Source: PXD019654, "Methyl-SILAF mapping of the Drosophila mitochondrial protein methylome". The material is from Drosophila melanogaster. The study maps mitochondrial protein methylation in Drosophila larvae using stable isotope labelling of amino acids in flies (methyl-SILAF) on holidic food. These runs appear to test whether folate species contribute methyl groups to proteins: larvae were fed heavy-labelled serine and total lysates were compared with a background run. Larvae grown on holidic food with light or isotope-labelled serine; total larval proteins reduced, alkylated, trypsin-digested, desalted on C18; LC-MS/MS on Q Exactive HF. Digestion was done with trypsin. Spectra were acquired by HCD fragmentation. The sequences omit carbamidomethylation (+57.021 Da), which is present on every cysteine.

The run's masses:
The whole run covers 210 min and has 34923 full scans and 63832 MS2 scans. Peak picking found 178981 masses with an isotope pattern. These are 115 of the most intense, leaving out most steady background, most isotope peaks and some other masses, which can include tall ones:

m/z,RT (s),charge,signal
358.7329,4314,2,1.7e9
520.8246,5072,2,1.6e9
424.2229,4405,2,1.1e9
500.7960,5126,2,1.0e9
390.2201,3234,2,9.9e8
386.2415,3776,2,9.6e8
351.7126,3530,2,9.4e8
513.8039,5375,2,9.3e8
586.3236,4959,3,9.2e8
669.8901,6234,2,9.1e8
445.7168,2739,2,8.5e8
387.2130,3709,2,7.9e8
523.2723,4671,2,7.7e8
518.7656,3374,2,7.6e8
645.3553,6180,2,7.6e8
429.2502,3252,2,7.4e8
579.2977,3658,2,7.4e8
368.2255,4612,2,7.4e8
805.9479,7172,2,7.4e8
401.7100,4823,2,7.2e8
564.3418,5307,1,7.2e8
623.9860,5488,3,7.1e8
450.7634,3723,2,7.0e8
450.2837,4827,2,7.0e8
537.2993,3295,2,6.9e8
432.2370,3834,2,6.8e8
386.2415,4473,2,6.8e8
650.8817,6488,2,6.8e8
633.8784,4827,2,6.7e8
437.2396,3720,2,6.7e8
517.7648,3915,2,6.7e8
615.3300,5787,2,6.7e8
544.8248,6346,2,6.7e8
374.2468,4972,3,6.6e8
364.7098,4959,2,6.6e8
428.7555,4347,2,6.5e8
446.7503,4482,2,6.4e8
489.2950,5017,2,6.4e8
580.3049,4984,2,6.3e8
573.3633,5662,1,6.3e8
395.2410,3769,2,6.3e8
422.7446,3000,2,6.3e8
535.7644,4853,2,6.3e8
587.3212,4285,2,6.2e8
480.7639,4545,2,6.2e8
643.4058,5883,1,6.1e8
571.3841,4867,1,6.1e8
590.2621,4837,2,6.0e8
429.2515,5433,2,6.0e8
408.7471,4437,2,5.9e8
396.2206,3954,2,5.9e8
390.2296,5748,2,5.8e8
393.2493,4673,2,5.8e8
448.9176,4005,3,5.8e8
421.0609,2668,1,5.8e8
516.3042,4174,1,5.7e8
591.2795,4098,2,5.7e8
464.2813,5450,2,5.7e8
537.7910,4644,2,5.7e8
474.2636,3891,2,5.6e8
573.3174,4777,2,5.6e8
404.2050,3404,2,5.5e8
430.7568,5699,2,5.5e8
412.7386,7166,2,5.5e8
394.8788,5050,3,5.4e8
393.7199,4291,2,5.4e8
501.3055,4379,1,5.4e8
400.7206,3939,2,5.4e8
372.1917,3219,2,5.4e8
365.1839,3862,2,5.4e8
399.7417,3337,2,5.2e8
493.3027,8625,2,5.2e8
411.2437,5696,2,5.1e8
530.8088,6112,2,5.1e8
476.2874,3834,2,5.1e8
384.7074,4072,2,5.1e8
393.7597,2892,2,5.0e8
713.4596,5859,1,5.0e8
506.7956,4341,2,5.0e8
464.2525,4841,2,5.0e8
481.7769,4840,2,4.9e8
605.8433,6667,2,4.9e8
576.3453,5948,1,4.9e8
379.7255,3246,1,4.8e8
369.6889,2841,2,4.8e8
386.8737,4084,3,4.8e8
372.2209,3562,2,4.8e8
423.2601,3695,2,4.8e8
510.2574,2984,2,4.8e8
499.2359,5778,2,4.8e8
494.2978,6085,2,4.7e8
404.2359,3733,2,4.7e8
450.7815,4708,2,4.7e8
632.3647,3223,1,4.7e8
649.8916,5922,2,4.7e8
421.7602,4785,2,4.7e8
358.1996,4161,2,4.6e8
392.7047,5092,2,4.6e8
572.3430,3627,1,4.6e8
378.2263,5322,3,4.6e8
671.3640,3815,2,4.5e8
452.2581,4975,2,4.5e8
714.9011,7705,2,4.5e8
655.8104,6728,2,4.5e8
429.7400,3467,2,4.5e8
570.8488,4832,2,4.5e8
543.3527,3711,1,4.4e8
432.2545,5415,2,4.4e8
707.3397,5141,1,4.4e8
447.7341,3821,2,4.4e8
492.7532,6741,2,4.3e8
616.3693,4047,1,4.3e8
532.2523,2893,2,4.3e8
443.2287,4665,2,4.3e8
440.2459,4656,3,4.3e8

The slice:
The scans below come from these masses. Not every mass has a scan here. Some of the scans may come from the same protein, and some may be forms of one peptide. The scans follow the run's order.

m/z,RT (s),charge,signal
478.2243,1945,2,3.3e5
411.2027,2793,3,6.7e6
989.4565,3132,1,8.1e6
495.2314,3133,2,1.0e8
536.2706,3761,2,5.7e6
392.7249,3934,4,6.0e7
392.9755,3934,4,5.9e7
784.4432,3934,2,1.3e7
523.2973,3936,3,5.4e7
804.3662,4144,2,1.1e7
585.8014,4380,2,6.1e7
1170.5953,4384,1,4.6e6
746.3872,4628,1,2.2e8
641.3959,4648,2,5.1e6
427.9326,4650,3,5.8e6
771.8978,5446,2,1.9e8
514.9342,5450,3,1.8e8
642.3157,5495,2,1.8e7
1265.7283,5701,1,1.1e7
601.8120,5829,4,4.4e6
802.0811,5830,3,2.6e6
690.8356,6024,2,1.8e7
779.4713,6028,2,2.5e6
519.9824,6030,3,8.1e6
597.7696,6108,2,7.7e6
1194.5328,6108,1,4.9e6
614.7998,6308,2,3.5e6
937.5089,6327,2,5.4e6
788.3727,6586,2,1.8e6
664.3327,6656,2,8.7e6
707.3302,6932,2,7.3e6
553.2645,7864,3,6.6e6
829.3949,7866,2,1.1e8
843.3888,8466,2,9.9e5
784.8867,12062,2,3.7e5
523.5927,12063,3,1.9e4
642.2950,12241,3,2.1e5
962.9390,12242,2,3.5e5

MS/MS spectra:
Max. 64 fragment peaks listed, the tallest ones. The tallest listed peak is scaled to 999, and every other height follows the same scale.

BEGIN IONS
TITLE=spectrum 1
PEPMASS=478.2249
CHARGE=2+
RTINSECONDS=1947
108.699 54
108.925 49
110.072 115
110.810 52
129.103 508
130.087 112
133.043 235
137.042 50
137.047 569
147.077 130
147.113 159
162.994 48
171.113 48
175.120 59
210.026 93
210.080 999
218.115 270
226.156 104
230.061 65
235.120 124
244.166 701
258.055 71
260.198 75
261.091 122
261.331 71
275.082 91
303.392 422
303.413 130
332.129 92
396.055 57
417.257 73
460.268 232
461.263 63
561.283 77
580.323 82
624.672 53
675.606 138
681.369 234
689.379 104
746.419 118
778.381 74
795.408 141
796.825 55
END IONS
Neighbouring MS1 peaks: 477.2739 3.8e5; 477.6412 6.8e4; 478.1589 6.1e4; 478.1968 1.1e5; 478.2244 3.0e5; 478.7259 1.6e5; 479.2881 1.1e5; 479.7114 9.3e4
Labelled peaks: 147.113 -> y(1) +K; 417.257 -> y(4) +RGG; 580.323 -> y(5) +Y; 681.369 -> y(6) +T; 795.408 -> y(7) +N; 275.082 -> b(2) +CN; 129.103 -> y(1)-H2O; 130.087 -> y(1)-NH3; 778.381 -> y(7)-NH3; 258.055 -> b(2)-NH3; 133.043 -> a(1)
Best match: CNTYRGGK [99%]
Protein: Probable citrate synthase, mitochondrial (Cs1, Q9W401)

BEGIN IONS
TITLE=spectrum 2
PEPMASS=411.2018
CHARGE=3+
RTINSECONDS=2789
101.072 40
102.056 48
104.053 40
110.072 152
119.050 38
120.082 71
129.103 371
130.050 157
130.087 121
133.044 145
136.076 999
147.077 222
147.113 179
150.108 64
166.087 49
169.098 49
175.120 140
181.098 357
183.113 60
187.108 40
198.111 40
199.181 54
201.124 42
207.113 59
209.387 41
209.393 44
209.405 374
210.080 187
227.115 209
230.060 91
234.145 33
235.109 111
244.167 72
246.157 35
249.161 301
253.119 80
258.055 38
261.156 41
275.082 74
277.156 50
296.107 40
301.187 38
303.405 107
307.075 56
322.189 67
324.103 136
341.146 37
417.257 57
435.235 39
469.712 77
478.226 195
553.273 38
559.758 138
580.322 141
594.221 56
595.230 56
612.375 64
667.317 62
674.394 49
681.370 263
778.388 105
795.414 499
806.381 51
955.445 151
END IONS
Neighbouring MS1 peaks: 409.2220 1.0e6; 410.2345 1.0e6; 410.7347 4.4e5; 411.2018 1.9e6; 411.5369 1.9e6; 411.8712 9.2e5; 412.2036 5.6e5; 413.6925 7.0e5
Relative to scan 1, the neutral mass is about 276.15 Da heavier. Recurring here: scan 1's y(1), y(4), y(5), y(6) and y(7).
Labelled peaks: 147.113 -> y(1) +K; 261.156 -> y(3) +GG; 417.257 -> y(4) +R; 580.322 -> y(5) +Y; 681.370 -> y(6) +T; 795.414 -> y(7) +N; 955.445 -> y(8) +C; 478.226 -> y(8)++; 559.758 -> y(9)++ +Y; 277.156 -> b(2) +IY; 129.103 -> y(1)-H2O; 130.087 -> y(1)-NH3; 187.108 -> y(2)-NH3; 778.388 -> y(7)-NH3; 469.712 -> y(8)-NH3++; 249.161 -> a(2); 275.082 -> int CN; 296.107 -> int YC-CO; 324.103 -> int YC; 133.044 -> Imm-C(cam); 136.076 -> Imm-Y
Best match: IYCNTYRGGK [99%]
Protein: Probable citrate synthase, mitochondrial (Cs1, Q9W401)

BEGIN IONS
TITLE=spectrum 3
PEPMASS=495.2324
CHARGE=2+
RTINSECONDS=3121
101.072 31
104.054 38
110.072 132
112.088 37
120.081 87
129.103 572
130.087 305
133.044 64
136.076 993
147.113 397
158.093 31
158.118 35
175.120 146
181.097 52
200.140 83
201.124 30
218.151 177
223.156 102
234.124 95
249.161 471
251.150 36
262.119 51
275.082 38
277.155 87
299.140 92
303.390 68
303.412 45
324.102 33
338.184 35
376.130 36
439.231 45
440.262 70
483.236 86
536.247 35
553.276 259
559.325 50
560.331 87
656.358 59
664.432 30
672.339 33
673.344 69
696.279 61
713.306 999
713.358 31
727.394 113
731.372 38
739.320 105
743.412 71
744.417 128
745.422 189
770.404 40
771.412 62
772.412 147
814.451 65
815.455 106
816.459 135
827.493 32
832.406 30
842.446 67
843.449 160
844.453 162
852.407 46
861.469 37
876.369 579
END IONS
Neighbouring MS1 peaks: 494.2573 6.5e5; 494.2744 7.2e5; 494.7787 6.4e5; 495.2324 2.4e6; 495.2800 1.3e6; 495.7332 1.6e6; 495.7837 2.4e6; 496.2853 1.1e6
Against scan 2, the neutral mass is about 242.13 Da lighter. The peaks in common include that scan's b(2). Shifted by that mass: that scan's y(4) to 175.120 (y(1) here), y(5) to 338.184 (y(2) here), y(6) to 439.231 (y(3) here), y(7) to 553.276 (y(4) here), y(8) to 713.306 (y(5) here).
Labelled peaks: 175.120 -> y(1) +R; 338.184 -> y(2) +Y; 439.231 -> y(3) +T; 553.276 -> y(4) +N; 713.306 -> y(5) +C; 876.369 -> y(6) +Y; 277.155 -> b(2) +IY; 158.093 -> y(1)-NH3; 536.247 -> y(4)-NH3; 696.279 -> y(5)-NH3; 249.161 -> a(2); 275.082 -> int CN; 324.102 -> int YC; 376.130 -> int CNT; 112.088 -> Imm-R-NH3; 133.044 -> Imm-C(cam); 136.076 -> Imm-Y
Best match: IYCNTYR [99%]
Protein: Probable citrate synthase, mitochondrial (Cs1, Q9W401)

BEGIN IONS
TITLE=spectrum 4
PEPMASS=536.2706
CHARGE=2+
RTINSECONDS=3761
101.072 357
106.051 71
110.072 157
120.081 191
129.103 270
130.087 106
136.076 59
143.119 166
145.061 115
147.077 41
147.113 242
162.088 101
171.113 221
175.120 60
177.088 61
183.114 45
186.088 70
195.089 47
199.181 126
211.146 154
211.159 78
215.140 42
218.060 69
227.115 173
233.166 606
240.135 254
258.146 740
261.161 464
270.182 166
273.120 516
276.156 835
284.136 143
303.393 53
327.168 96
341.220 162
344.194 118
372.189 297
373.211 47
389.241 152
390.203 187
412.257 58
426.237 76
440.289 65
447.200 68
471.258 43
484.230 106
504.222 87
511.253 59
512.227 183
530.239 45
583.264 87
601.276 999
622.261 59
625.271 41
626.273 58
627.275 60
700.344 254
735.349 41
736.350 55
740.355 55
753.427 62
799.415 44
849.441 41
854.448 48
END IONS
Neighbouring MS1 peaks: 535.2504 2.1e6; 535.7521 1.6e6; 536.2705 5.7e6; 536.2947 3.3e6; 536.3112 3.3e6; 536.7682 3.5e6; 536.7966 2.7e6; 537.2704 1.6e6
Labelled peaks: 227.115 -> y(2) +HA; 284.136 -> y(3) +G; 447.200 -> y(4) +Y; 504.222 -> y(5) +G; 601.276 -> y(6) +P; 700.344 -> y(7) +V; 799.415 -> y(8) +V; 145.061 -> b(2) +SG; 273.120 -> b(3) +Q; 372.189 -> b(4) +V; 471.258 -> b(5) +V; 344.194 -> a(4); 512.227 -> int PGYGH; 101.072 -> Imm-Q; 110.072 -> Imm-H; 136.076 -> Imm-Y
Best match: SGQVVPGYGHA [90%]
Protein: Probable citrate synthase, mitochondrial (Cs1, Q9W401)

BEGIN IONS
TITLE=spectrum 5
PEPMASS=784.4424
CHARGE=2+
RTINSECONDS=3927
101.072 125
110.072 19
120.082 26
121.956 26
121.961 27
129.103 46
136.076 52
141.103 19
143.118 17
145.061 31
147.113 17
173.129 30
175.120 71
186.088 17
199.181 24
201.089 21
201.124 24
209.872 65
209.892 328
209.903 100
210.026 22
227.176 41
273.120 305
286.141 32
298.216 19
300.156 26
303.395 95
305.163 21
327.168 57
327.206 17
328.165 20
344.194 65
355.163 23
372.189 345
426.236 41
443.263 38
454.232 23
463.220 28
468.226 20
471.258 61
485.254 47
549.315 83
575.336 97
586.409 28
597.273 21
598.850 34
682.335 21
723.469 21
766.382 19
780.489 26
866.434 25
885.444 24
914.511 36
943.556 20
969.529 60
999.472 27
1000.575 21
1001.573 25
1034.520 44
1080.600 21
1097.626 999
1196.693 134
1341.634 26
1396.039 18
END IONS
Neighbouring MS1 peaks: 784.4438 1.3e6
Against scan 4, this peptide measures about 496.34 Da heavier. Recurring here: that scan's b(2), b(3), b(4) and b(5). Moved by the same mass: that scan's y(2) to 723.469 (y(6) here), y(3) to 780.489 (y(7) here), y(4) to 943.556 (y(8) here), y(5) to 1000.575 (y(9) here), y(6) to 1097.626 (y(10) here).
Labelled peaks: 147.113 -> y(1) +K; 586.409 -> y(5); 723.469 -> y(6) +H; 780.489 -> y(7) +G; 943.556 -> y(8) +Y; 1000.575 -> y(9) +G; 1097.626 -> y(10) +P; 549.315 -> y(10)++; 1196.693 -> y(11) +V; 598.850 -> y(11)++; 145.061 -> b(2) +SG; 273.120 -> b(3) +Q; 372.189 -> b(4) +V; 471.258 -> b(5) +V; 129.103 -> y(1)-H2O; 1080.600 -> y(10)-NH3; 355.163 -> b(4)-NH3; 454.232 -> b(5)-NH3; 344.194 -> a(4); 443.263 -> a(5); 186.088 -> int GQ; 327.206 -> int QVV; 101.072 -> Imm-Q; 110.072 -> Imm-H; 136.076 -> Imm-Y; 1001.573 -> y(9) iso1
Best match: SGQVVPGYGHAVLRK [99%]
Protein: Probable citrate synthase, mitochondrial (Cs1, Q9W401)

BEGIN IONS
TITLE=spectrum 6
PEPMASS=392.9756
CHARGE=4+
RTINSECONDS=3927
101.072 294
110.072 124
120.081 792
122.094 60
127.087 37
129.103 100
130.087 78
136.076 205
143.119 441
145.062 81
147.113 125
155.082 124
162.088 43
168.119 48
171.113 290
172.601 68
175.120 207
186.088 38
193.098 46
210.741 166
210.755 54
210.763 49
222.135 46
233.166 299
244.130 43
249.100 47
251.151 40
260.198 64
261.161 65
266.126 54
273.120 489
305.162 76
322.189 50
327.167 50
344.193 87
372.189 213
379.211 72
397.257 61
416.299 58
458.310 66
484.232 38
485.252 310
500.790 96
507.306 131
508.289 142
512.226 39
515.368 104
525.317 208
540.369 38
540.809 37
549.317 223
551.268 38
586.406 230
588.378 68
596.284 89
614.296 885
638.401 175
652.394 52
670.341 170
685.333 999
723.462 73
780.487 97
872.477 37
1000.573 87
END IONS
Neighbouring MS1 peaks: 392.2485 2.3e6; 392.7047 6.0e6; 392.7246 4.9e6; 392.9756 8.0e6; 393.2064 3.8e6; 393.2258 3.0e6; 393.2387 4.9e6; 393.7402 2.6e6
Labelled peaks: 147.113 -> y(1) +K; 416.299 -> y(3) +LR; 515.368 -> y(4) +V; 586.406 -> y(5) +A; 723.462 -> y(6) +H; 780.487 -> y(7) +G; 1000.573 -> y(9) +GY; 500.790 -> y(9)++; 549.317 -> y(10)++ +P; 145.062 -> b(2) +SG; 273.120 -> b(3) +Q; 372.189 -> b(4) +V; 129.103 -> y(1)-H2O; 130.087 -> y(1)-NH3; 540.809 -> y(10)-NH3++; 344.193 -> a(4); 266.126 -> int GHA; 512.226 -> int PGYGH; 101.072 -> Imm-Q; 110.072 -> Imm-H; 136.076 -> Imm-Y
Best match: SGQVVPGYGHAVLRK as its M+1 isotope [99%]
Protein: Probable citrate synthase, mitochondrial (Cs1, Q9W401)

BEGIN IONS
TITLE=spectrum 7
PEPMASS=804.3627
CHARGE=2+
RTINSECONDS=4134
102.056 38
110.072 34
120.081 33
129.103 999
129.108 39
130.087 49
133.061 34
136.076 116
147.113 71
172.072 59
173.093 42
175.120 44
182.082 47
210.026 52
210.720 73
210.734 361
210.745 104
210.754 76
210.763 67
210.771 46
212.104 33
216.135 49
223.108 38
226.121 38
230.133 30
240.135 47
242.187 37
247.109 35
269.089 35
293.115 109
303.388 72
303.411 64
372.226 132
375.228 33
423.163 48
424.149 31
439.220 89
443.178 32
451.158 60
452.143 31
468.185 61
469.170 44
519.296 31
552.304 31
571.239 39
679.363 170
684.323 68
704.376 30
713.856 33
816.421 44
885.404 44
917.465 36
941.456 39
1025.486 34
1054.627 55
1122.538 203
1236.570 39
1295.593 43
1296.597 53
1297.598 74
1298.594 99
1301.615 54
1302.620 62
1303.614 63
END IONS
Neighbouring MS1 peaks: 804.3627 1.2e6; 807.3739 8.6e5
Labelled peaks: 182.082 -> y(1) +Y; 439.220 -> y(3) +KE; 552.304 -> y(4) +L; 1025.486 -> y(8); 1122.538 -> y(9) +P; 1236.570 -> y(10) +N; 1297.598 -> b(12); 293.115 -> y(2)-H2O; 468.185 -> b(5)-H2O; 469.170 -> b(5)-NH3; 102.056 -> a(1); 173.093 -> a(2); 136.076 -> Imm-Y; 1298.594 -> b(12) iso1
Best match: EAGNNPSEEQLKEY [99%]
Protein: Probable citrate synthase, mitochondrial (Cs1, Q9W401)

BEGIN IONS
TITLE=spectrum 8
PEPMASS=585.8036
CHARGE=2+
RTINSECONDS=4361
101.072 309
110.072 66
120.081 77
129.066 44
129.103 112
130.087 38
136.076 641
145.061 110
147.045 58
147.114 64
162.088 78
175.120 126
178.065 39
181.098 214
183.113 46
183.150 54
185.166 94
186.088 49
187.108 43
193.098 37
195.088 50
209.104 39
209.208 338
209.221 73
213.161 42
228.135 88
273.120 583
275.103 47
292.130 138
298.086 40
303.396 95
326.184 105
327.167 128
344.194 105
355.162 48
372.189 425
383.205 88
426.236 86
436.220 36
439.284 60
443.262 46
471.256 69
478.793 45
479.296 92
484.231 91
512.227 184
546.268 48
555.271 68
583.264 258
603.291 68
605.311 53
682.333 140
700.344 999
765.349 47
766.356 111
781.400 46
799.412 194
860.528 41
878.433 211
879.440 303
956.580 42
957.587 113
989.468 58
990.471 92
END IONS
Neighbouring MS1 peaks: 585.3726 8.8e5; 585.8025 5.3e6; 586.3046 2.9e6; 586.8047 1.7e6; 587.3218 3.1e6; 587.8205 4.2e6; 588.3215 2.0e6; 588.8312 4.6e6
Relative to scan 4, the neutral mass is about 99.07 Da heavier. Recurring here: scan 4's b(2), b(3), b(4) and b(5). Moved by the same mass: that scan's y(2) to 326.184 (y(3) here), y(3) to 383.205 (y(4) here), y(4) to 546.268 (y(5) here), y(5) to 603.291 (y(6) here), y(6) to 700.344 (y(7) here).
Labelled peaks: 326.184 -> y(3) +HAV; 383.205 -> y(4) +G; 546.268 -> y(5) +Y; 603.291 -> y(6) +G; 700.344 -> y(7) +P; 799.412 -> y(8) +V; 145.061 -> b(2) +SG; 273.120 -> b(3) +Q; 372.189 -> b(4) +V; 471.256 -> b(5) +V; 355.162 -> b(4)-NH3; 344.194 -> a(4); 443.262 -> a(5); 186.088 -> int GQ; 195.088 -> int GH; 209.104 -> int HA; 228.135 -> int QV; 512.227 -> int PGYGH; 583.264 -> int PGYGHA; 101.072 -> Imm-Q; 110.072 -> Imm-H; 136.076 -> Imm-Y
Best match: SGQVVPGYGHAV [99%]
Protein: Probable citrate synthase, mitochondrial (Cs1, Q9W401)

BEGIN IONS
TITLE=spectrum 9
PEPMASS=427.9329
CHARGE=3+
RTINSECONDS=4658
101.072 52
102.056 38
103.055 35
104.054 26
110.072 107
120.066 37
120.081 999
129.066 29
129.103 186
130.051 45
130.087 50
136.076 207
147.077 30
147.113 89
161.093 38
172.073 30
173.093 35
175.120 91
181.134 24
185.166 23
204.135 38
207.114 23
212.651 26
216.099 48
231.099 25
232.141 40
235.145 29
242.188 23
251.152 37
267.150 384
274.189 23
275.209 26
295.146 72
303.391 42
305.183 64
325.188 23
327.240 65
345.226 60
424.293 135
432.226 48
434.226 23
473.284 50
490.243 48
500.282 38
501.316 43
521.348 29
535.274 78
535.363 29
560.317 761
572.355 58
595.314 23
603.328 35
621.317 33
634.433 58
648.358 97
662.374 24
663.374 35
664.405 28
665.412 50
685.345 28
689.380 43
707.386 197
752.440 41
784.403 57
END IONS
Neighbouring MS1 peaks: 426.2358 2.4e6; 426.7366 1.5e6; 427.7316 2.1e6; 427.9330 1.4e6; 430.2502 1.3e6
Labelled peaks: 147.113 -> y(1) +K; 204.135 -> y(2) +G; 305.183 -> y(3) +T; 434.226 -> y(4) +E; 535.274 -> y(5) +T; 648.358 -> y(6) +L; 327.240 -> b(3) +KVV; 424.293 -> b(4) +P; 212.651 -> b(4)++; 521.348 -> b(5) +P; 634.433 -> b(6) +I; 129.103 -> y(1)-H2O; 130.087 -> y(1)-NH3; 102.056 -> Imm-E
Best match: KVVPPILTETGK [90%]
Protein: Probable citrate synthase, mitochondrial (Cs1, Q9W401)

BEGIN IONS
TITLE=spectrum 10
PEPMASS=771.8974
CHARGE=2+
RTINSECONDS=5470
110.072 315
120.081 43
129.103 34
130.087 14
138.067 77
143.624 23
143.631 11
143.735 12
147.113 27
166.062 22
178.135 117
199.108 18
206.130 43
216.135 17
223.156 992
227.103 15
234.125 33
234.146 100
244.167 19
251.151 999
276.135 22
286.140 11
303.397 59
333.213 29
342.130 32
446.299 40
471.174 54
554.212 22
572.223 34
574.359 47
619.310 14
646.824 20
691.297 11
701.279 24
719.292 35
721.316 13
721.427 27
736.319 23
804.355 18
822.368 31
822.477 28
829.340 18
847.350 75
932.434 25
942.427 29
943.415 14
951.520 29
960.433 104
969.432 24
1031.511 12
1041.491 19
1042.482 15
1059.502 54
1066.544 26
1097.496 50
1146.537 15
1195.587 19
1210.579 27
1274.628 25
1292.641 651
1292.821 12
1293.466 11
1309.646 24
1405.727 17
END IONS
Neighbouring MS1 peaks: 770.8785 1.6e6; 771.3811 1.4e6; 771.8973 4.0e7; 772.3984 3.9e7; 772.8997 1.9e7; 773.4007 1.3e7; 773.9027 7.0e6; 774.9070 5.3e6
Labelled peaks: 147.113 -> y(1) +K; 234.146 -> y(2) +S; 333.213 -> y(3) +V; 446.299 -> y(4) +L; 574.359 -> y(5) +Q; 721.427 -> y(6) +F; 822.477 -> y(7) +T; 951.520 -> y(8) +E; 1066.544 -> y(9) +D; 1195.587 -> y(10) +E; 1292.641 -> y(11) +P; 646.824 -> y(11)++; 1405.727 -> y(12) +L; 251.151 -> b(2) +HL; 721.316 -> b(6); 822.368 -> b(7) +T; 969.432 -> b(8) +F; 1097.496 -> b(9) +Q; 1210.579 -> b(10) +L; 1309.646 -> b(11) +V; 129.103 -> y(1)-H2O; 130.087 -> y(1)-NH3; 216.135 -> y(2)-H2O; 1274.628 -> y(11)-H2O; 804.355 -> b(7)-H2O; 223.156 -> a(2); 199.108 -> int PE-CO; 227.103 -> int PE; 276.135 -> int FQ; 342.130 -> int PED; 471.174 -> int PEDE; 572.223 -> int PEDET; 719.292 -> int PEDETF; 110.072 -> Imm-H; 120.081 -> Imm-F
Best match: HLPEDETFQLVSK [99%]
Protein: Probable citrate synthase, mitochondrial (Cs1, Q9W401)

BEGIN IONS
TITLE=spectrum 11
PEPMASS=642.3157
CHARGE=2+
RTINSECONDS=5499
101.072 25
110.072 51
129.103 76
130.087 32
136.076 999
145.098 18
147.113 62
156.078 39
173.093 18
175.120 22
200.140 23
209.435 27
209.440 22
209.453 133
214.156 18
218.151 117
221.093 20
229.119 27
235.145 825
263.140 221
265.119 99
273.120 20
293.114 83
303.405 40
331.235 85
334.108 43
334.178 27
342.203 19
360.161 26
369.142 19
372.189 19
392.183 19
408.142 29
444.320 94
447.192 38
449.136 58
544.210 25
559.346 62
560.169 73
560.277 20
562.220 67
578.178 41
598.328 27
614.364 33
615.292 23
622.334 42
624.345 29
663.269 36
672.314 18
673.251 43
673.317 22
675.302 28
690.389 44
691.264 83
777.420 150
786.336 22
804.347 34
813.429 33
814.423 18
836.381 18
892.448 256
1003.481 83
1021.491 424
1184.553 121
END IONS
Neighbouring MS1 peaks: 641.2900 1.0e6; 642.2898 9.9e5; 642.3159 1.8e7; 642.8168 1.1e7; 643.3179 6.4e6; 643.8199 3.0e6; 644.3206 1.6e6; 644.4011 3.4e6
Labelled peaks: 147.113 -> y(1) +K; 218.151 -> y(2) +A; 331.235 -> y(3) +I; 444.320 -> y(4) +L; 559.346 -> y(5) +D; 690.389 -> y(6) +M; 777.420 -> y(7) +S; 892.448 -> y(8) +D; 1021.491 -> y(9) +E; 1184.553 -> y(10) +Y; 263.140 -> b(2) +VY; 392.183 -> b(3) +E; 129.103 -> y(1)-H2O; 130.087 -> y(1)-NH3; 200.140 -> y(2)-H2O; 1003.481 -> y(9)-H2O; 235.145 -> a(2); 229.119 -> int DL; 265.119 -> int YE-CO; 293.114 -> int YE; 334.108 -> int DSM; 342.203 -> int DLI; 360.161 -> int MDL; 408.142 -> int YED; 447.192 -> int SMDL; 449.136 -> int DSMD; 136.076 -> Imm-Y
Best match: VYEDSMDLIAK [99%]
Protein: Probable citrate synthase, mitochondrial (Cs1, Q9W401)

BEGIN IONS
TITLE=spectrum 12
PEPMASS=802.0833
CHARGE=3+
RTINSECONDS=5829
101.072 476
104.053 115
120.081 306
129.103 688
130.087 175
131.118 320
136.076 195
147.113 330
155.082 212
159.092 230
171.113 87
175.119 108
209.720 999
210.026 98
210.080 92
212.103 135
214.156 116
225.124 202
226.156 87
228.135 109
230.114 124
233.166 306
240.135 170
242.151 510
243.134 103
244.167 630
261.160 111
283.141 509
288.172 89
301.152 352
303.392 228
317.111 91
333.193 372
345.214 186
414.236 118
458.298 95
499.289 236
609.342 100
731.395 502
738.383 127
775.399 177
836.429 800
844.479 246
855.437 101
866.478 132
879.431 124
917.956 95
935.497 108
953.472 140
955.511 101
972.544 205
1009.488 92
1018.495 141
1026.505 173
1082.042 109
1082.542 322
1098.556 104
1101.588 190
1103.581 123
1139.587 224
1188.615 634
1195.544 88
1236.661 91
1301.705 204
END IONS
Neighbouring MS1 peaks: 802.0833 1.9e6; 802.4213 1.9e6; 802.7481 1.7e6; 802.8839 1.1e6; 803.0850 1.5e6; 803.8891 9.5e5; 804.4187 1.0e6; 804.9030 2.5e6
Labelled peaks: 147.113 -> y(1) +K; 333.193 -> y(2) +W; 609.342 -> y(4) +YI; 738.383 -> y(5) +E; 866.478 -> y(6) +K; 1236.661 -> y(9) +EQL; 775.399 -> y(12)++ +PSE; 917.956 -> y(15)++ +GNN; 953.472 -> y(16)++ +A; 1082.042 -> y(18)++ +KE; 242.151 -> b(2) +LQ; 499.289 -> b(4) +KE; 855.437 -> b(8); 129.103 -> y(1)-H2O; 130.087 -> y(1)-NH3; 1009.488 -> y(17)-NH3++; 225.124 -> b(2)-NH3; 214.156 -> a(2); 101.072 -> Imm-Q; 136.076 -> Imm-Y; 159.092 -> Imm-W
Best match: LQKEAGNNPSEEQLKEYIWK [99%]
Protein: Probable citrate synthase, mitochondrial (Cs1, Q9W401)
Probable second peptide in the scan: ATQLSEQLGSELTPK (2+, m/z 801.43): 244.167 -> y(2); 301.152 -> b(3); 345.214 -> y(3); 414.236 -> b(4); 458.298 -> y(4); 731.395 -> y(7); 844.479 -> y(8); 972.544 -> y(9); 1101.588 -> y(10); 1188.615 -> y(11); 1301.705 -> y(12)

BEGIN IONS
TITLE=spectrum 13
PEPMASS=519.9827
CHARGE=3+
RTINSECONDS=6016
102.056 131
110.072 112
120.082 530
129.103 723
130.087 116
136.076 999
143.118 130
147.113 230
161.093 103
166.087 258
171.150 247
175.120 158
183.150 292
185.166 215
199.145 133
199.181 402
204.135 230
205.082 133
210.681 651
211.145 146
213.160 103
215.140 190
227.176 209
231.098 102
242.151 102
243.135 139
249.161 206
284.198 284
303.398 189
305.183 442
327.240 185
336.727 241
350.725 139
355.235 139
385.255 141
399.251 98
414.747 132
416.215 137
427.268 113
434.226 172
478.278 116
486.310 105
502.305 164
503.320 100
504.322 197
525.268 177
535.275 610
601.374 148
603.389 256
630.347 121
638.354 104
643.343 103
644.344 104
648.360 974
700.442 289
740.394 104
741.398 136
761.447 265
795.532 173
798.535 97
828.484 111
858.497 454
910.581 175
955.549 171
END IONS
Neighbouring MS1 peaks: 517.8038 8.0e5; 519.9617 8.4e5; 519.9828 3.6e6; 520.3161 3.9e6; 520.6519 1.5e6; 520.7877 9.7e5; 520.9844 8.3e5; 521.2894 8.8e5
Relative to scan 9, the neutral mass is about 276.15 Da heavier. The peaks in common include that scan's y(1), y(2), y(3), y(4), y(5) and y(6). Shifted by that mass, divided by the ion's charge: scan 9's b(3) to 603.389 (b(5) here), b(4) to 700.442 (b(6) here), b(4)++ to 350.725 (b(6)++ here), b(6) to 910.581 (b(8) here).
Labelled peaks: 147.113 -> y(1) +K; 204.135 -> y(2) +G; 305.183 -> y(3) +T; 434.226 -> y(4) +E; 535.275 -> y(5) +T; 648.360 -> y(6) +L; 761.447 -> y(7) +I; 858.497 -> y(8) +P; 955.549 -> y(9) +P; 478.278 -> y(9)++; 504.322 -> b(4); 603.389 -> b(5) +V; 700.442 -> b(6) +P; 350.725 -> b(6)++; 399.251 -> b(7)++ +P; 910.581 -> b(8) +I; 129.103 -> y(1)-H2O; 130.087 -> y(1)-NH3; 416.215 -> y(4)-H2O; 630.347 -> y(6)-H2O; 486.310 -> b(4)-H2O; 249.161 -> a(2); 171.150 -> int VV-CO; 183.150 -> int PI-CO; 199.145 -> int VV; 199.181 -> int IL-CO; 211.145 -> int PI; 215.140 -> int LT; 227.176 -> int IL; 231.098 -> int TE; 327.240 -> int KVV; 102.056 -> Imm-E; 136.076 -> Imm-Y
Best match: IYKVVPPILTETGK [99%]
Protein: Probable citrate synthase, mitochondrial (Cs1, Q9W401)

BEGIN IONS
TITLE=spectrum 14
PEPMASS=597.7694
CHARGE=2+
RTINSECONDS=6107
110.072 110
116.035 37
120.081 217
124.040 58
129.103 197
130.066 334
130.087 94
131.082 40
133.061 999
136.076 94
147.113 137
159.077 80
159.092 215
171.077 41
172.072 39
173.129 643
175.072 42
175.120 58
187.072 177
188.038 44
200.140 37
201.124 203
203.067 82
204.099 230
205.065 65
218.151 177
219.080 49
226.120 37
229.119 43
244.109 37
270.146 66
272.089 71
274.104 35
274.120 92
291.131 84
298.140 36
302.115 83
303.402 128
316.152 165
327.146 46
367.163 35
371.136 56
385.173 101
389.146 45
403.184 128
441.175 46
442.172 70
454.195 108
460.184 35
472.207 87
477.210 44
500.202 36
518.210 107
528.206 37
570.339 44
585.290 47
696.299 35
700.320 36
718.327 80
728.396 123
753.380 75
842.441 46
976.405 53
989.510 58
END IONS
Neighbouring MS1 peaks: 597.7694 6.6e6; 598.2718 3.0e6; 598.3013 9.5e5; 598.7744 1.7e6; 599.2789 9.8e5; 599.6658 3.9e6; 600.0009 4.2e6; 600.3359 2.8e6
Labelled peaks: 133.061 -> y(1) +N; 204.099 -> y(2) +A; 291.131 -> y(3) +S; 477.210 -> y(4) +W; 201.124 -> b(2) +SI; 316.152 -> b(3) +D; 403.184 -> b(4) +S; 718.327 -> b(7) +SLD; 116.035 -> y(1)-NH3; 187.072 -> y(2)-NH3; 274.104 -> y(3)-NH3; 460.184 -> y(4)-NH3; 976.405 -> y(9)-H2O; 298.140 -> b(3)-H2O; 385.173 -> b(4)-H2O; 472.207 -> b(5)-H2O; 585.290 -> b(6)-H2O; 700.320 -> b(7)-H2O; 173.129 -> a(2); 131.082 -> int SA-CO; 159.077 -> int SA; 175.072 -> int SS; 203.067 -> int DS; 229.119 -> int ID; 274.120 -> int WS; 302.115 -> int DW; 371.136 -> int DWS-H2O; 389.146 -> int DWS; 159.092 -> Imm-W
Best match: SIDSSLDWSAN [99%]
Protein: Probable citrate synthase, mitochondrial (Cs1, Q9W401)

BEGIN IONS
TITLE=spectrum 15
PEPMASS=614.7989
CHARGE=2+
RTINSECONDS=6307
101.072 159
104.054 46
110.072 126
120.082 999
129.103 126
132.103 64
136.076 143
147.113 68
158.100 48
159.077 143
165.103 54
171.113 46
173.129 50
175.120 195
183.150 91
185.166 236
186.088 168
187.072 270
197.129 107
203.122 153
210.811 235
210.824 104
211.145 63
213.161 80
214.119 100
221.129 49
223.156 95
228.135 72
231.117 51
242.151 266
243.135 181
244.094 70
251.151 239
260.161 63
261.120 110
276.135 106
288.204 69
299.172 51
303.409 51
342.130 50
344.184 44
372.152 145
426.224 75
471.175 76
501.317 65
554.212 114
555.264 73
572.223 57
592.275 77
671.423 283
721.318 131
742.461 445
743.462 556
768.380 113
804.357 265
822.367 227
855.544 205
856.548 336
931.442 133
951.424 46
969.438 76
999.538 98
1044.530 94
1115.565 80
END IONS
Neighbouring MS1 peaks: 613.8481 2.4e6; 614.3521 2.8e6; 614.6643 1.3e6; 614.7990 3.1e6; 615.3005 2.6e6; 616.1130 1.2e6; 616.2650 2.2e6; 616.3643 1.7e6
Relative to scan 10, the neutral mass is about 314.20 Da lighter. Recurring here: scan 10's b(2), b(6), b(7) and b(8). Moved by the same mass: scan 10's y(4) to 132.103 (y(1) here), y(5) to 260.161 (y(2) here).
Labelled peaks: 132.103 -> y(1) +L; 260.161 -> y(2) +Q; 251.151 -> b(2) +HL; 592.275 -> b(5) +PED; 721.318 -> b(6) +E; 822.367 -> b(7) +T; 969.438 -> b(8) +F; 242.151 -> y(2)-H2O; 243.135 -> y(2)-NH3; 804.357 -> b(7)-H2O; 951.424 -> b(8)-H2O; 223.156 -> a(2); 342.130 -> int PED; 471.175 -> int PEDE; 572.223 -> int PEDET; 101.072 -> Imm-Q; 110.072 -> Imm-H; 120.082 -> Imm-F
Best match: HLPEDETFQL [99%]
Protein: Probable citrate synthase, mitochondrial (Cs1, Q9W401)

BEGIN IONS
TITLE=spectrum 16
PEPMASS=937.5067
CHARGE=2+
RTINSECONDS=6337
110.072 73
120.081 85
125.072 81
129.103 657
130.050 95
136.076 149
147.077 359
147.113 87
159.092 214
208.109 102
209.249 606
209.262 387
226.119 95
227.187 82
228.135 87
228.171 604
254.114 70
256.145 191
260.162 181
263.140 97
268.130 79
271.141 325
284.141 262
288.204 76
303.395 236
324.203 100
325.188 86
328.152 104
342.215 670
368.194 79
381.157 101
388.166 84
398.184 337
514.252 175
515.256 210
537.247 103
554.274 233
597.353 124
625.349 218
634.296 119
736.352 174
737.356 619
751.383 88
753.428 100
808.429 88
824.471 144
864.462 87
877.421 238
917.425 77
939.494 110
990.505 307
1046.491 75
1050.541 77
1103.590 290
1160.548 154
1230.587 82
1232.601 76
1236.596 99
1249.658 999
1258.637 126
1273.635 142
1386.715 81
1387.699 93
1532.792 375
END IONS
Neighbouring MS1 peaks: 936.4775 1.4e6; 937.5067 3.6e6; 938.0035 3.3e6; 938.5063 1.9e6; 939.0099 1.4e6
Labelled peaks: 147.077 -> y(1) +Q; 260.162 -> y(2) +L; 753.428 -> y(7); 824.471 -> y(8) +A; 939.494 -> y(9) +D; 1249.658 -> y(12) +PNV; 1532.792 -> y(14) +PW; 228.171 -> b(2) +VK; 342.215 -> b(3) +N; 625.349 -> b(5) +PW; 1050.541 -> b(9); 1258.637 -> b(11) +AH; 751.383 -> b(14)++ +SGV; 864.462 -> b(16)++ +LL; 130.050 -> y(1)-NH3; 324.203 -> b(3)-H2O; 325.188 -> b(3)-NH3; 597.353 -> a(5); 398.184 -> int NPW; 634.296 -> int PNVDAH; 110.072 -> Imm-H; 159.092 -> Imm-W
Best match: VKNPWPNVDAHSGVLLQ [99%]
Protein: Probable citrate synthase, mitochondrial (Cs1, Q9W401)

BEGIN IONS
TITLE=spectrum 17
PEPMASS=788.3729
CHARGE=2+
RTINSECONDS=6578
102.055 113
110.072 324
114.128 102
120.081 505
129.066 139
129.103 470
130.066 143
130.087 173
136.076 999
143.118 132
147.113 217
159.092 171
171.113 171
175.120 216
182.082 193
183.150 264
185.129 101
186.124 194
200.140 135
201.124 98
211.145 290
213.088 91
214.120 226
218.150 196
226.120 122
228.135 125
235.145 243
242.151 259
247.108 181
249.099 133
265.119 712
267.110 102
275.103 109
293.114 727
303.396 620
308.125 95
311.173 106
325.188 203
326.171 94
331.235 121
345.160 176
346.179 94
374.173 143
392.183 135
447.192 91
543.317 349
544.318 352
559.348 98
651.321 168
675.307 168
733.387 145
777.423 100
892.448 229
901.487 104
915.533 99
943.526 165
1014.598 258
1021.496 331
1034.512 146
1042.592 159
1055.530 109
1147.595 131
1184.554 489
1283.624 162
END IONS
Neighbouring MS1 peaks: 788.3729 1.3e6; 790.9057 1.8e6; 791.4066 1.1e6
Relative to scan 11, this peptide measures about 292.11 Da heavier. Shared peaks include that scan's y(1), y(2), y(3), y(5), y(7), y(8), y(9) and y(10).
Labelled peaks: 147.113 -> y(1) +K; 218.150 -> y(2) +A; 331.235 -> y(3) +I; 559.348 -> y(5) +DL; 777.423 -> y(7) +SM; 892.448 -> y(8) +D; 1021.496 -> y(9) +E; 1184.554 -> y(10) +Y; 1283.624 -> y(11) +V; 293.114 -> b(2) +EY; 392.183 -> b(3) +V; 129.103 -> y(1)-H2O; 130.087 -> y(1)-NH3; 200.140 -> y(2)-H2O; 201.124 -> y(2)-NH3; 275.103 -> b(2)-H2O; 374.173 -> b(3)-H2O; 102.055 -> a(1); 265.119 -> a(2); 447.192 -> int SMDL; 136.076 -> Imm-Y
Best match: EYVYEDSMDLIAK [99%]
Protein: Probable citrate synthase, mitochondrial (Cs1, Q9W401)

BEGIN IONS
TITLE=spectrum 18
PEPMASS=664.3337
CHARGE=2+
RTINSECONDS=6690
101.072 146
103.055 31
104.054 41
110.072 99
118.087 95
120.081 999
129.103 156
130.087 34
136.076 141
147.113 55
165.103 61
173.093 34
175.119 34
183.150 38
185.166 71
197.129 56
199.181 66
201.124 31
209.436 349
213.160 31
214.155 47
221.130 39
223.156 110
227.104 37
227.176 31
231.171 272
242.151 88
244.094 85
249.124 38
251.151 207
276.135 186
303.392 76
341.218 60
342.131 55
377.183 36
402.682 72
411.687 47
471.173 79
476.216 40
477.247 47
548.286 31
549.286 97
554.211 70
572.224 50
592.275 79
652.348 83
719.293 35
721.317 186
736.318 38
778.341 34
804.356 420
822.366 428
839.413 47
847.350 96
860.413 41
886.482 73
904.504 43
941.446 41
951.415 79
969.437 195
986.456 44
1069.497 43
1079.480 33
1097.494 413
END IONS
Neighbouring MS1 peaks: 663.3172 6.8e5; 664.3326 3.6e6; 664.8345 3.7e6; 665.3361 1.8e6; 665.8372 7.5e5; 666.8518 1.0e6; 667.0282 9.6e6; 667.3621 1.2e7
Relative to scan 15, this peptide measures about 99.07 Da heavier. The peaks in common include that scan's b(2), b(5), b(6), b(7) and b(8). Moved by the same mass: scan 15's y(1) to 231.171 (y(2) here).
Labelled peaks: 118.087 -> y(1) +V; 231.171 -> y(2) +L; 251.151 -> b(2) +HL; 477.247 -> b(4) +PE; 592.275 -> b(5) +D; 721.317 -> b(6) +E; 822.366 -> b(7) +T; 411.687 -> b(7)++; 969.437 -> b(8) +F; 1097.494 -> b(9) +Q; 213.160 -> y(2)-H2O; 341.218 -> y(3)-H2O; 804.356 -> b(7)-H2O; 402.682 -> b(7)-H2O++; 476.216 -> b(8)-H2O++; 1079.480 -> b(9)-H2O; 223.156 -> a(2); 941.446 -> a(8); 1069.497 -> a(9); 214.155 -> int QL-CO; 221.130 -> int TF-CO; 227.104 -> int PE; 242.151 -> int QL; 249.124 -> int TF; 276.135 -> int FQ; 342.131 -> int PED; 377.183 -> int TFQ; 471.173 -> int PEDE; 572.224 -> int PEDET; 719.293 -> int PEDETF; 101.072 -> Imm-Q; 110.072 -> Imm-H; 120.081 -> Imm-F
Best match: HLPEDETFQLV [99%]
Protein: Probable citrate synthase, mitochondrial (Cs1, Q9W401)

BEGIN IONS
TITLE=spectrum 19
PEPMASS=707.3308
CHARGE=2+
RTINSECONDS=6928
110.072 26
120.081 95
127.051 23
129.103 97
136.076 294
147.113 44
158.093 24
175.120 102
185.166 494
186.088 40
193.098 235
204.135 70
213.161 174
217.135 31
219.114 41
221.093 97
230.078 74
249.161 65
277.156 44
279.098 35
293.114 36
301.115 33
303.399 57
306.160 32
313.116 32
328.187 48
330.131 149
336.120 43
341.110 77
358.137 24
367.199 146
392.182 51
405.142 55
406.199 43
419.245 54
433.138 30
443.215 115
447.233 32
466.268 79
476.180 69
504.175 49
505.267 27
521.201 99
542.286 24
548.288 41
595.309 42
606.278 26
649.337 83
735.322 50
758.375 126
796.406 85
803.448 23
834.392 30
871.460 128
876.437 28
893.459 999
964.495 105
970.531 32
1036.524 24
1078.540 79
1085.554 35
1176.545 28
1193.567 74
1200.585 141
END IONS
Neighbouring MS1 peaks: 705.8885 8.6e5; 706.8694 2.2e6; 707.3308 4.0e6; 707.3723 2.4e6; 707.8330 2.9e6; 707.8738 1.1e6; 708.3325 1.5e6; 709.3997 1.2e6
Labelled peaks: 175.120 -> y(1) +R; 306.160 -> y(2) +M; 419.245 -> y(3) +L; 548.288 -> y(4) +E; 649.337 -> y(5) +T; 796.406 -> y(6) +F; 893.459 -> y(7) +P; 447.233 -> y(7)++; 964.495 -> y(8) +A; 1078.540 -> y(9) +N; 1193.567 -> y(10) +D; 221.093 -> b(2) +GY; 336.120 -> b(3) +D; 521.201 -> b(5) +NA; 158.093 -> y(1)-NH3; 876.437 -> y(7)-NH3; 1176.545 -> y(10)-NH3; 433.138 -> b(4)-NH3; 504.175 -> b(5)-NH3; 193.098 -> a(2); 186.088 -> int NA; 230.078 -> int DN; 279.098 -> int YD; 301.115 -> int DNA; 120.081 -> Imm-F; 136.076 -> Imm-Y
Best match: GYDNAPFTELMR [99%]
Protein: Probable citrate synthase, mitochondrial (Cs1, Q9W401)

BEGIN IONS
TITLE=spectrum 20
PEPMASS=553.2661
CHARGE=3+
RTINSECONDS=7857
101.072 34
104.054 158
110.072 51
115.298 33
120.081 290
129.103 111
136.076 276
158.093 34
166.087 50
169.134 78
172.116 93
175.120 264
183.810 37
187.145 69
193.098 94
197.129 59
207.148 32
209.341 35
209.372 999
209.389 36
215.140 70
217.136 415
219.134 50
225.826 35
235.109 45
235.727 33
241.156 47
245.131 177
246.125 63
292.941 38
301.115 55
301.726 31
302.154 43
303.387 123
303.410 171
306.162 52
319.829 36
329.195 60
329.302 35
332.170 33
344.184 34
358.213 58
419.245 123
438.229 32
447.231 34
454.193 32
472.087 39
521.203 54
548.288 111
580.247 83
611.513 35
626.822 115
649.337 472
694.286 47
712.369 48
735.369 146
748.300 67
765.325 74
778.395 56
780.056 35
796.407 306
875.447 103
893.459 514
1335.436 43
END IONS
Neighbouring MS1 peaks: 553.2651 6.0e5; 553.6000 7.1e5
Compared with scan 19, the neutral mass is about 244.13 Da heavier. The peaks in common include that scan's y(1), y(2), y(3), y(4), y(5), y(6), y(7) and y(7)++. Moved by the same mass: that scan's b(3) to 580.247 (b(5) here), b(5) to 765.325 (b(7) here).
Labelled peaks: 175.120 -> y(1) +R; 306.162 -> y(2) +M; 419.245 -> y(3) +L; 548.288 -> y(4) +E; 649.337 -> y(5) +T; 796.407 -> y(6) +F; 893.459 -> y(7) +P; 447.231 -> y(7)++; 245.131 -> b(2) +ML; 302.154 -> b(3) +G; 580.247 -> b(5) +YD; 694.286 -> b(6) +N; 765.325 -> b(7) +A; 158.093 -> y(1)-NH3; 778.395 -> y(6)-H2O; 875.447 -> y(7)-H2O; 438.229 -> y(7)-H2O++; 748.300 -> b(7)-NH3; 217.136 -> a(2); 301.115 -> int DNA; 344.184 -> int TEL; 104.054 -> Imm-M; 120.081 -> Imm-F; 136.076 -> Imm-Y
Best match: MLGYDNAPFTELMR [99%]
Protein: Probable citrate synthase, mitochondrial (Cs1, Q9W401)

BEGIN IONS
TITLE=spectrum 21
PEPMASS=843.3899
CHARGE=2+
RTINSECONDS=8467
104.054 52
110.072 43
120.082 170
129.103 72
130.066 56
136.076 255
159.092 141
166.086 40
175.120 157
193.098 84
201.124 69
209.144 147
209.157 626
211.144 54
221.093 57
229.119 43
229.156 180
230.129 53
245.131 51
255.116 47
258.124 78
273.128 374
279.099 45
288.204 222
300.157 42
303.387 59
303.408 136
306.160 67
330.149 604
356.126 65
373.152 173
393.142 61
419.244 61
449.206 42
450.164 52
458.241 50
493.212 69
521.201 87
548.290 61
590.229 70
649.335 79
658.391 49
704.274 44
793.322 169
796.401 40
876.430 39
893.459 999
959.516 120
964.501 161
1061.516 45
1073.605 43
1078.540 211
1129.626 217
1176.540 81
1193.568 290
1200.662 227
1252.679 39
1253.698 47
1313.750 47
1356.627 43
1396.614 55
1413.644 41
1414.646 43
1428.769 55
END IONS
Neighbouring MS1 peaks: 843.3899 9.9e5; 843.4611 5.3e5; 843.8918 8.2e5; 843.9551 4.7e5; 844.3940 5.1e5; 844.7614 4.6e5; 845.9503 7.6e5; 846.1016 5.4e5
Compared with scan 20, the neutral mass is about 27.99 Da heavier. Recurring here: that scan's y(1), y(2), y(3), y(4), y(5), y(6) and y(7). Moved by the same mass: that scan's b(2) to 273.128, b(3) to 330.149, b(7) to 793.322.
Labelled peaks: 175.120 -> y(1) +R; 306.160 -> y(2) +M; 419.244 -> y(3) +L; 548.290 -> y(4) +E; 649.335 -> y(5) +T; 796.401 -> y(6) +F; 893.459 -> y(7) +P; 964.501 -> y(8) +A; 1078.540 -> y(9) +N; 1193.568 -> y(10) +D; 1356.627 -> y(11) +Y; 1413.644 -> y(12) +G; 273.128 -> b(2) +(fo)-ML; 330.149 -> b(3) +G; 493.212 -> b(4) +Y; 793.322 -> b(7) +DNA; 876.430 -> y(7)-NH3; 1061.516 -> y(9)-NH3; 1176.540 -> y(10)-NH3; 1396.614 -> y(12)-NH3; 255.116 -> b(2)-H2O; 590.229 -> b(5)-H2O; 704.274 -> b(6)-H2O; 245.131 -> a(2); 193.098 -> int GY-CO; 221.093 -> int GY; 279.099 -> int YD; 393.142 -> int YDN; 449.206 -> int LGYD; 450.164 -> int GYDN; 104.054 -> Imm-M; 120.082 -> Imm-F; 136.076 -> Imm-Y; 1414.646 -> y(12) iso1
Best match: (fo)-MLGYDNAPFTELMR [75%]
Protein: Probable citrate synthase, mitochondrial (Cs1, Q9W401), if the peptide is right

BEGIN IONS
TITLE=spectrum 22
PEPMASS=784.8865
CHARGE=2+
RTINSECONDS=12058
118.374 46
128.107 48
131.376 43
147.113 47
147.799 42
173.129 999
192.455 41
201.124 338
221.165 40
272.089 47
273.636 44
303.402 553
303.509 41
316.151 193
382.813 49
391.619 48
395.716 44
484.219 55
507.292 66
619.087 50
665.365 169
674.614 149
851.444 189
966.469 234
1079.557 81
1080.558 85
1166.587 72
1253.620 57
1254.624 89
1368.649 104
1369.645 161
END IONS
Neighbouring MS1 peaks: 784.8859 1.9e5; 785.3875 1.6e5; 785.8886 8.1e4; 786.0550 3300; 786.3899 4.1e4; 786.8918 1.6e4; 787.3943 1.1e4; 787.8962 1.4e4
Against scan 14, this peptide measures about 374.23 Da heavier. Recurring here: that scan's b(2) and b(3). Moved by the same mass: scan 14's y(1) to 507.292 (y(4) here), y(3) to 665.365 (y(6) here), y(4) to 851.444 (y(7) here).
Labelled peaks: 147.113 -> y(1) +K; 507.292 -> y(4) +NFV; 665.365 -> y(6) +SA; 851.444 -> y(7) +W; 966.469 -> y(8) +D; 1079.557 -> y(9) +L; 1166.587 -> y(10) +S; 1253.620 -> y(11) +S; 1368.649 -> y(12) +D; 201.124 -> b(2) +SI; 316.151 -> b(3) +D; 173.129 -> a(2); 1080.558 -> y(9) iso1; 1369.645 -> y(12) iso1
Best match: SIDSSLDWSANFVK [99%]
Protein: Probable citrate synthase, mitochondrial (Cs1, Q9W401)

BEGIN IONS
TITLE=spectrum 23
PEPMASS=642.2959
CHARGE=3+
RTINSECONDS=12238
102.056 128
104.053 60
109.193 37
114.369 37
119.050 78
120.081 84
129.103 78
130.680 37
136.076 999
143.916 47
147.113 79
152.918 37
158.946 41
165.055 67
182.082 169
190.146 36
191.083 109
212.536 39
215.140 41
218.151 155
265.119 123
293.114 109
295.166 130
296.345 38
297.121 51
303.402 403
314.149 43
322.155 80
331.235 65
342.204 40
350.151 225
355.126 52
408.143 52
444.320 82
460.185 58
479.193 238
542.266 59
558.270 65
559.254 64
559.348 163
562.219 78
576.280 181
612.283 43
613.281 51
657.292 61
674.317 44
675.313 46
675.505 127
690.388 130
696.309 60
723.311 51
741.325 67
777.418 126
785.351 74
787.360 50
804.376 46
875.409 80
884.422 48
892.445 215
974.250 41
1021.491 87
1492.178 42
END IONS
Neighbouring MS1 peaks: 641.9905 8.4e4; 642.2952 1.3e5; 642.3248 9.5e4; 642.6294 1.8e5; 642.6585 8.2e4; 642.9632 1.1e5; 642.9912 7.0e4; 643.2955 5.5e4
Against scan 17, this peptide measures about 349.13 Da heavier. The peaks in common include scan 17's y(1), y(2), y(3), y(5), y(7), y(8) and y(9). Shifted by that mass: that scan's b(3) to 741.325 (b(5) here).
Labelled peaks: 147.113 -> y(1) +K; 218.151 -> y(2) +A; 331.235 -> y(3) +I; 444.320 -> y(4) +L; 559.348 -> y(5) +D; 690.388 -> y(6) +M; 777.418 -> y(7) +S; 892.445 -> y(8) +D; 1021.491 -> y(9) +E; 350.151 -> b(2) +YW; 479.193 -> b(3) +E; 741.325 -> b(5) +YV; 129.103 -> y(1)-H2O; 723.311 -> b(5)-H2O; 322.155 -> a(2); 265.119 -> int EY-CO; 293.114 -> int EY; 342.204 -> int DLI; 408.143 -> int YED; 102.056 -> Imm-E; 104.053 -> Imm-M; 136.076 -> Imm-Y
Best match: YWEYVYEDSMDLIAK [99%]
Protein: Probable citrate synthase, mitochondrial (Cs1, Q9W401)

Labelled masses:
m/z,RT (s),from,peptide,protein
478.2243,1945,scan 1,CNTYRGGK,Cs1
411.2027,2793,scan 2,IYCNTYRGGK,Cs1
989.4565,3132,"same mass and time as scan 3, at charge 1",IYCNTYR,Cs1
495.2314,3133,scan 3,IYCNTYR,Cs1
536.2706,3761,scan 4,SGQVVPGYGHA,Cs1
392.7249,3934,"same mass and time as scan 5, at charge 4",SGQVVPGYGHAVLRK,Cs1
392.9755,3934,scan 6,SGQVVPGYGHAVLRK as its M+1 isotope,Cs1
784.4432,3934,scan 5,SGQVVPGYGHAVLRK,Cs1
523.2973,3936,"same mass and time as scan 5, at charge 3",SGQVVPGYGHAVLRK,Cs1
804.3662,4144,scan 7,EAGNNPSEEQLKEY,Cs1
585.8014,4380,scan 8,SGQVVPGYGHAV,Cs1
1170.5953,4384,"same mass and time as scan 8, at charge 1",SGQVVPGYGHAV,Cs1
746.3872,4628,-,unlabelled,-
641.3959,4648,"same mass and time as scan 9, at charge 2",KVVPPILTETGK,Cs1
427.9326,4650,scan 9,KVVPPILTETGK,Cs1
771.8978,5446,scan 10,HLPEDETFQLVSK,Cs1
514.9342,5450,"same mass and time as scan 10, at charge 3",HLPEDETFQLVSK,Cs1
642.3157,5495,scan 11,VYEDSMDLIAK,Cs1
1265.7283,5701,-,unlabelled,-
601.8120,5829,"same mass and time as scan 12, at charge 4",LQKEAGNNPSEEQLKEYIWK,Cs1
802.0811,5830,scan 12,LQKEAGNNPSEEQLKEYIWK,Cs1
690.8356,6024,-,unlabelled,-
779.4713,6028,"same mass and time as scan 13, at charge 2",IYKVVPPILTETGK,Cs1
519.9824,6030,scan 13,IYKVVPPILTETGK,Cs1
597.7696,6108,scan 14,SIDSSLDWSAN,Cs1
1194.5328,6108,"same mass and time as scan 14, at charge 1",SIDSSLDWSAN,Cs1
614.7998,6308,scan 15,HLPEDETFQL,Cs1
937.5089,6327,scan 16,VKNPWPNVDAHSGVLLQ,Cs1
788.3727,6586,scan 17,EYVYEDSMDLIAK,Cs1
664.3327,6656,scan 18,HLPEDETFQLV,Cs1
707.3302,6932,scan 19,GYDNAPFTELMR,Cs1
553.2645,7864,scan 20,MLGYDNAPFTELMR,Cs1
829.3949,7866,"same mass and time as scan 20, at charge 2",MLGYDNAPFTELMR,Cs1
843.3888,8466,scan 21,(fo)-MLGYDNAPFTELMR (uncertain),"Cs1, if the peptide is right"
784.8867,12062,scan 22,SIDSSLDWSANFVK,Cs1
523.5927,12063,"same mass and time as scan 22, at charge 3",SIDSSLDWSANFVK,Cs1
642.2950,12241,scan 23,YWEYVYEDSMDLIAK,Cs1
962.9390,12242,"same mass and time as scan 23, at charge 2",YWEYVYEDSMDLIAK,Cs1

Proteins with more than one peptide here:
- Scans 1, 2, 3, 4, 5, 6, 7, 8, 9, 10, 11, 12, 13, 14, 15, 16, 17, 18, 19, 20, 22 and 23: 21 peptides of Probable citrate synthase, mitochondrial (Cs1, Q9W401). These scans cover residues 195-209, 217-226, 230-257, 316-335, 339-353 and 368-411 of its 464 residues. Scan 21 may belong here too.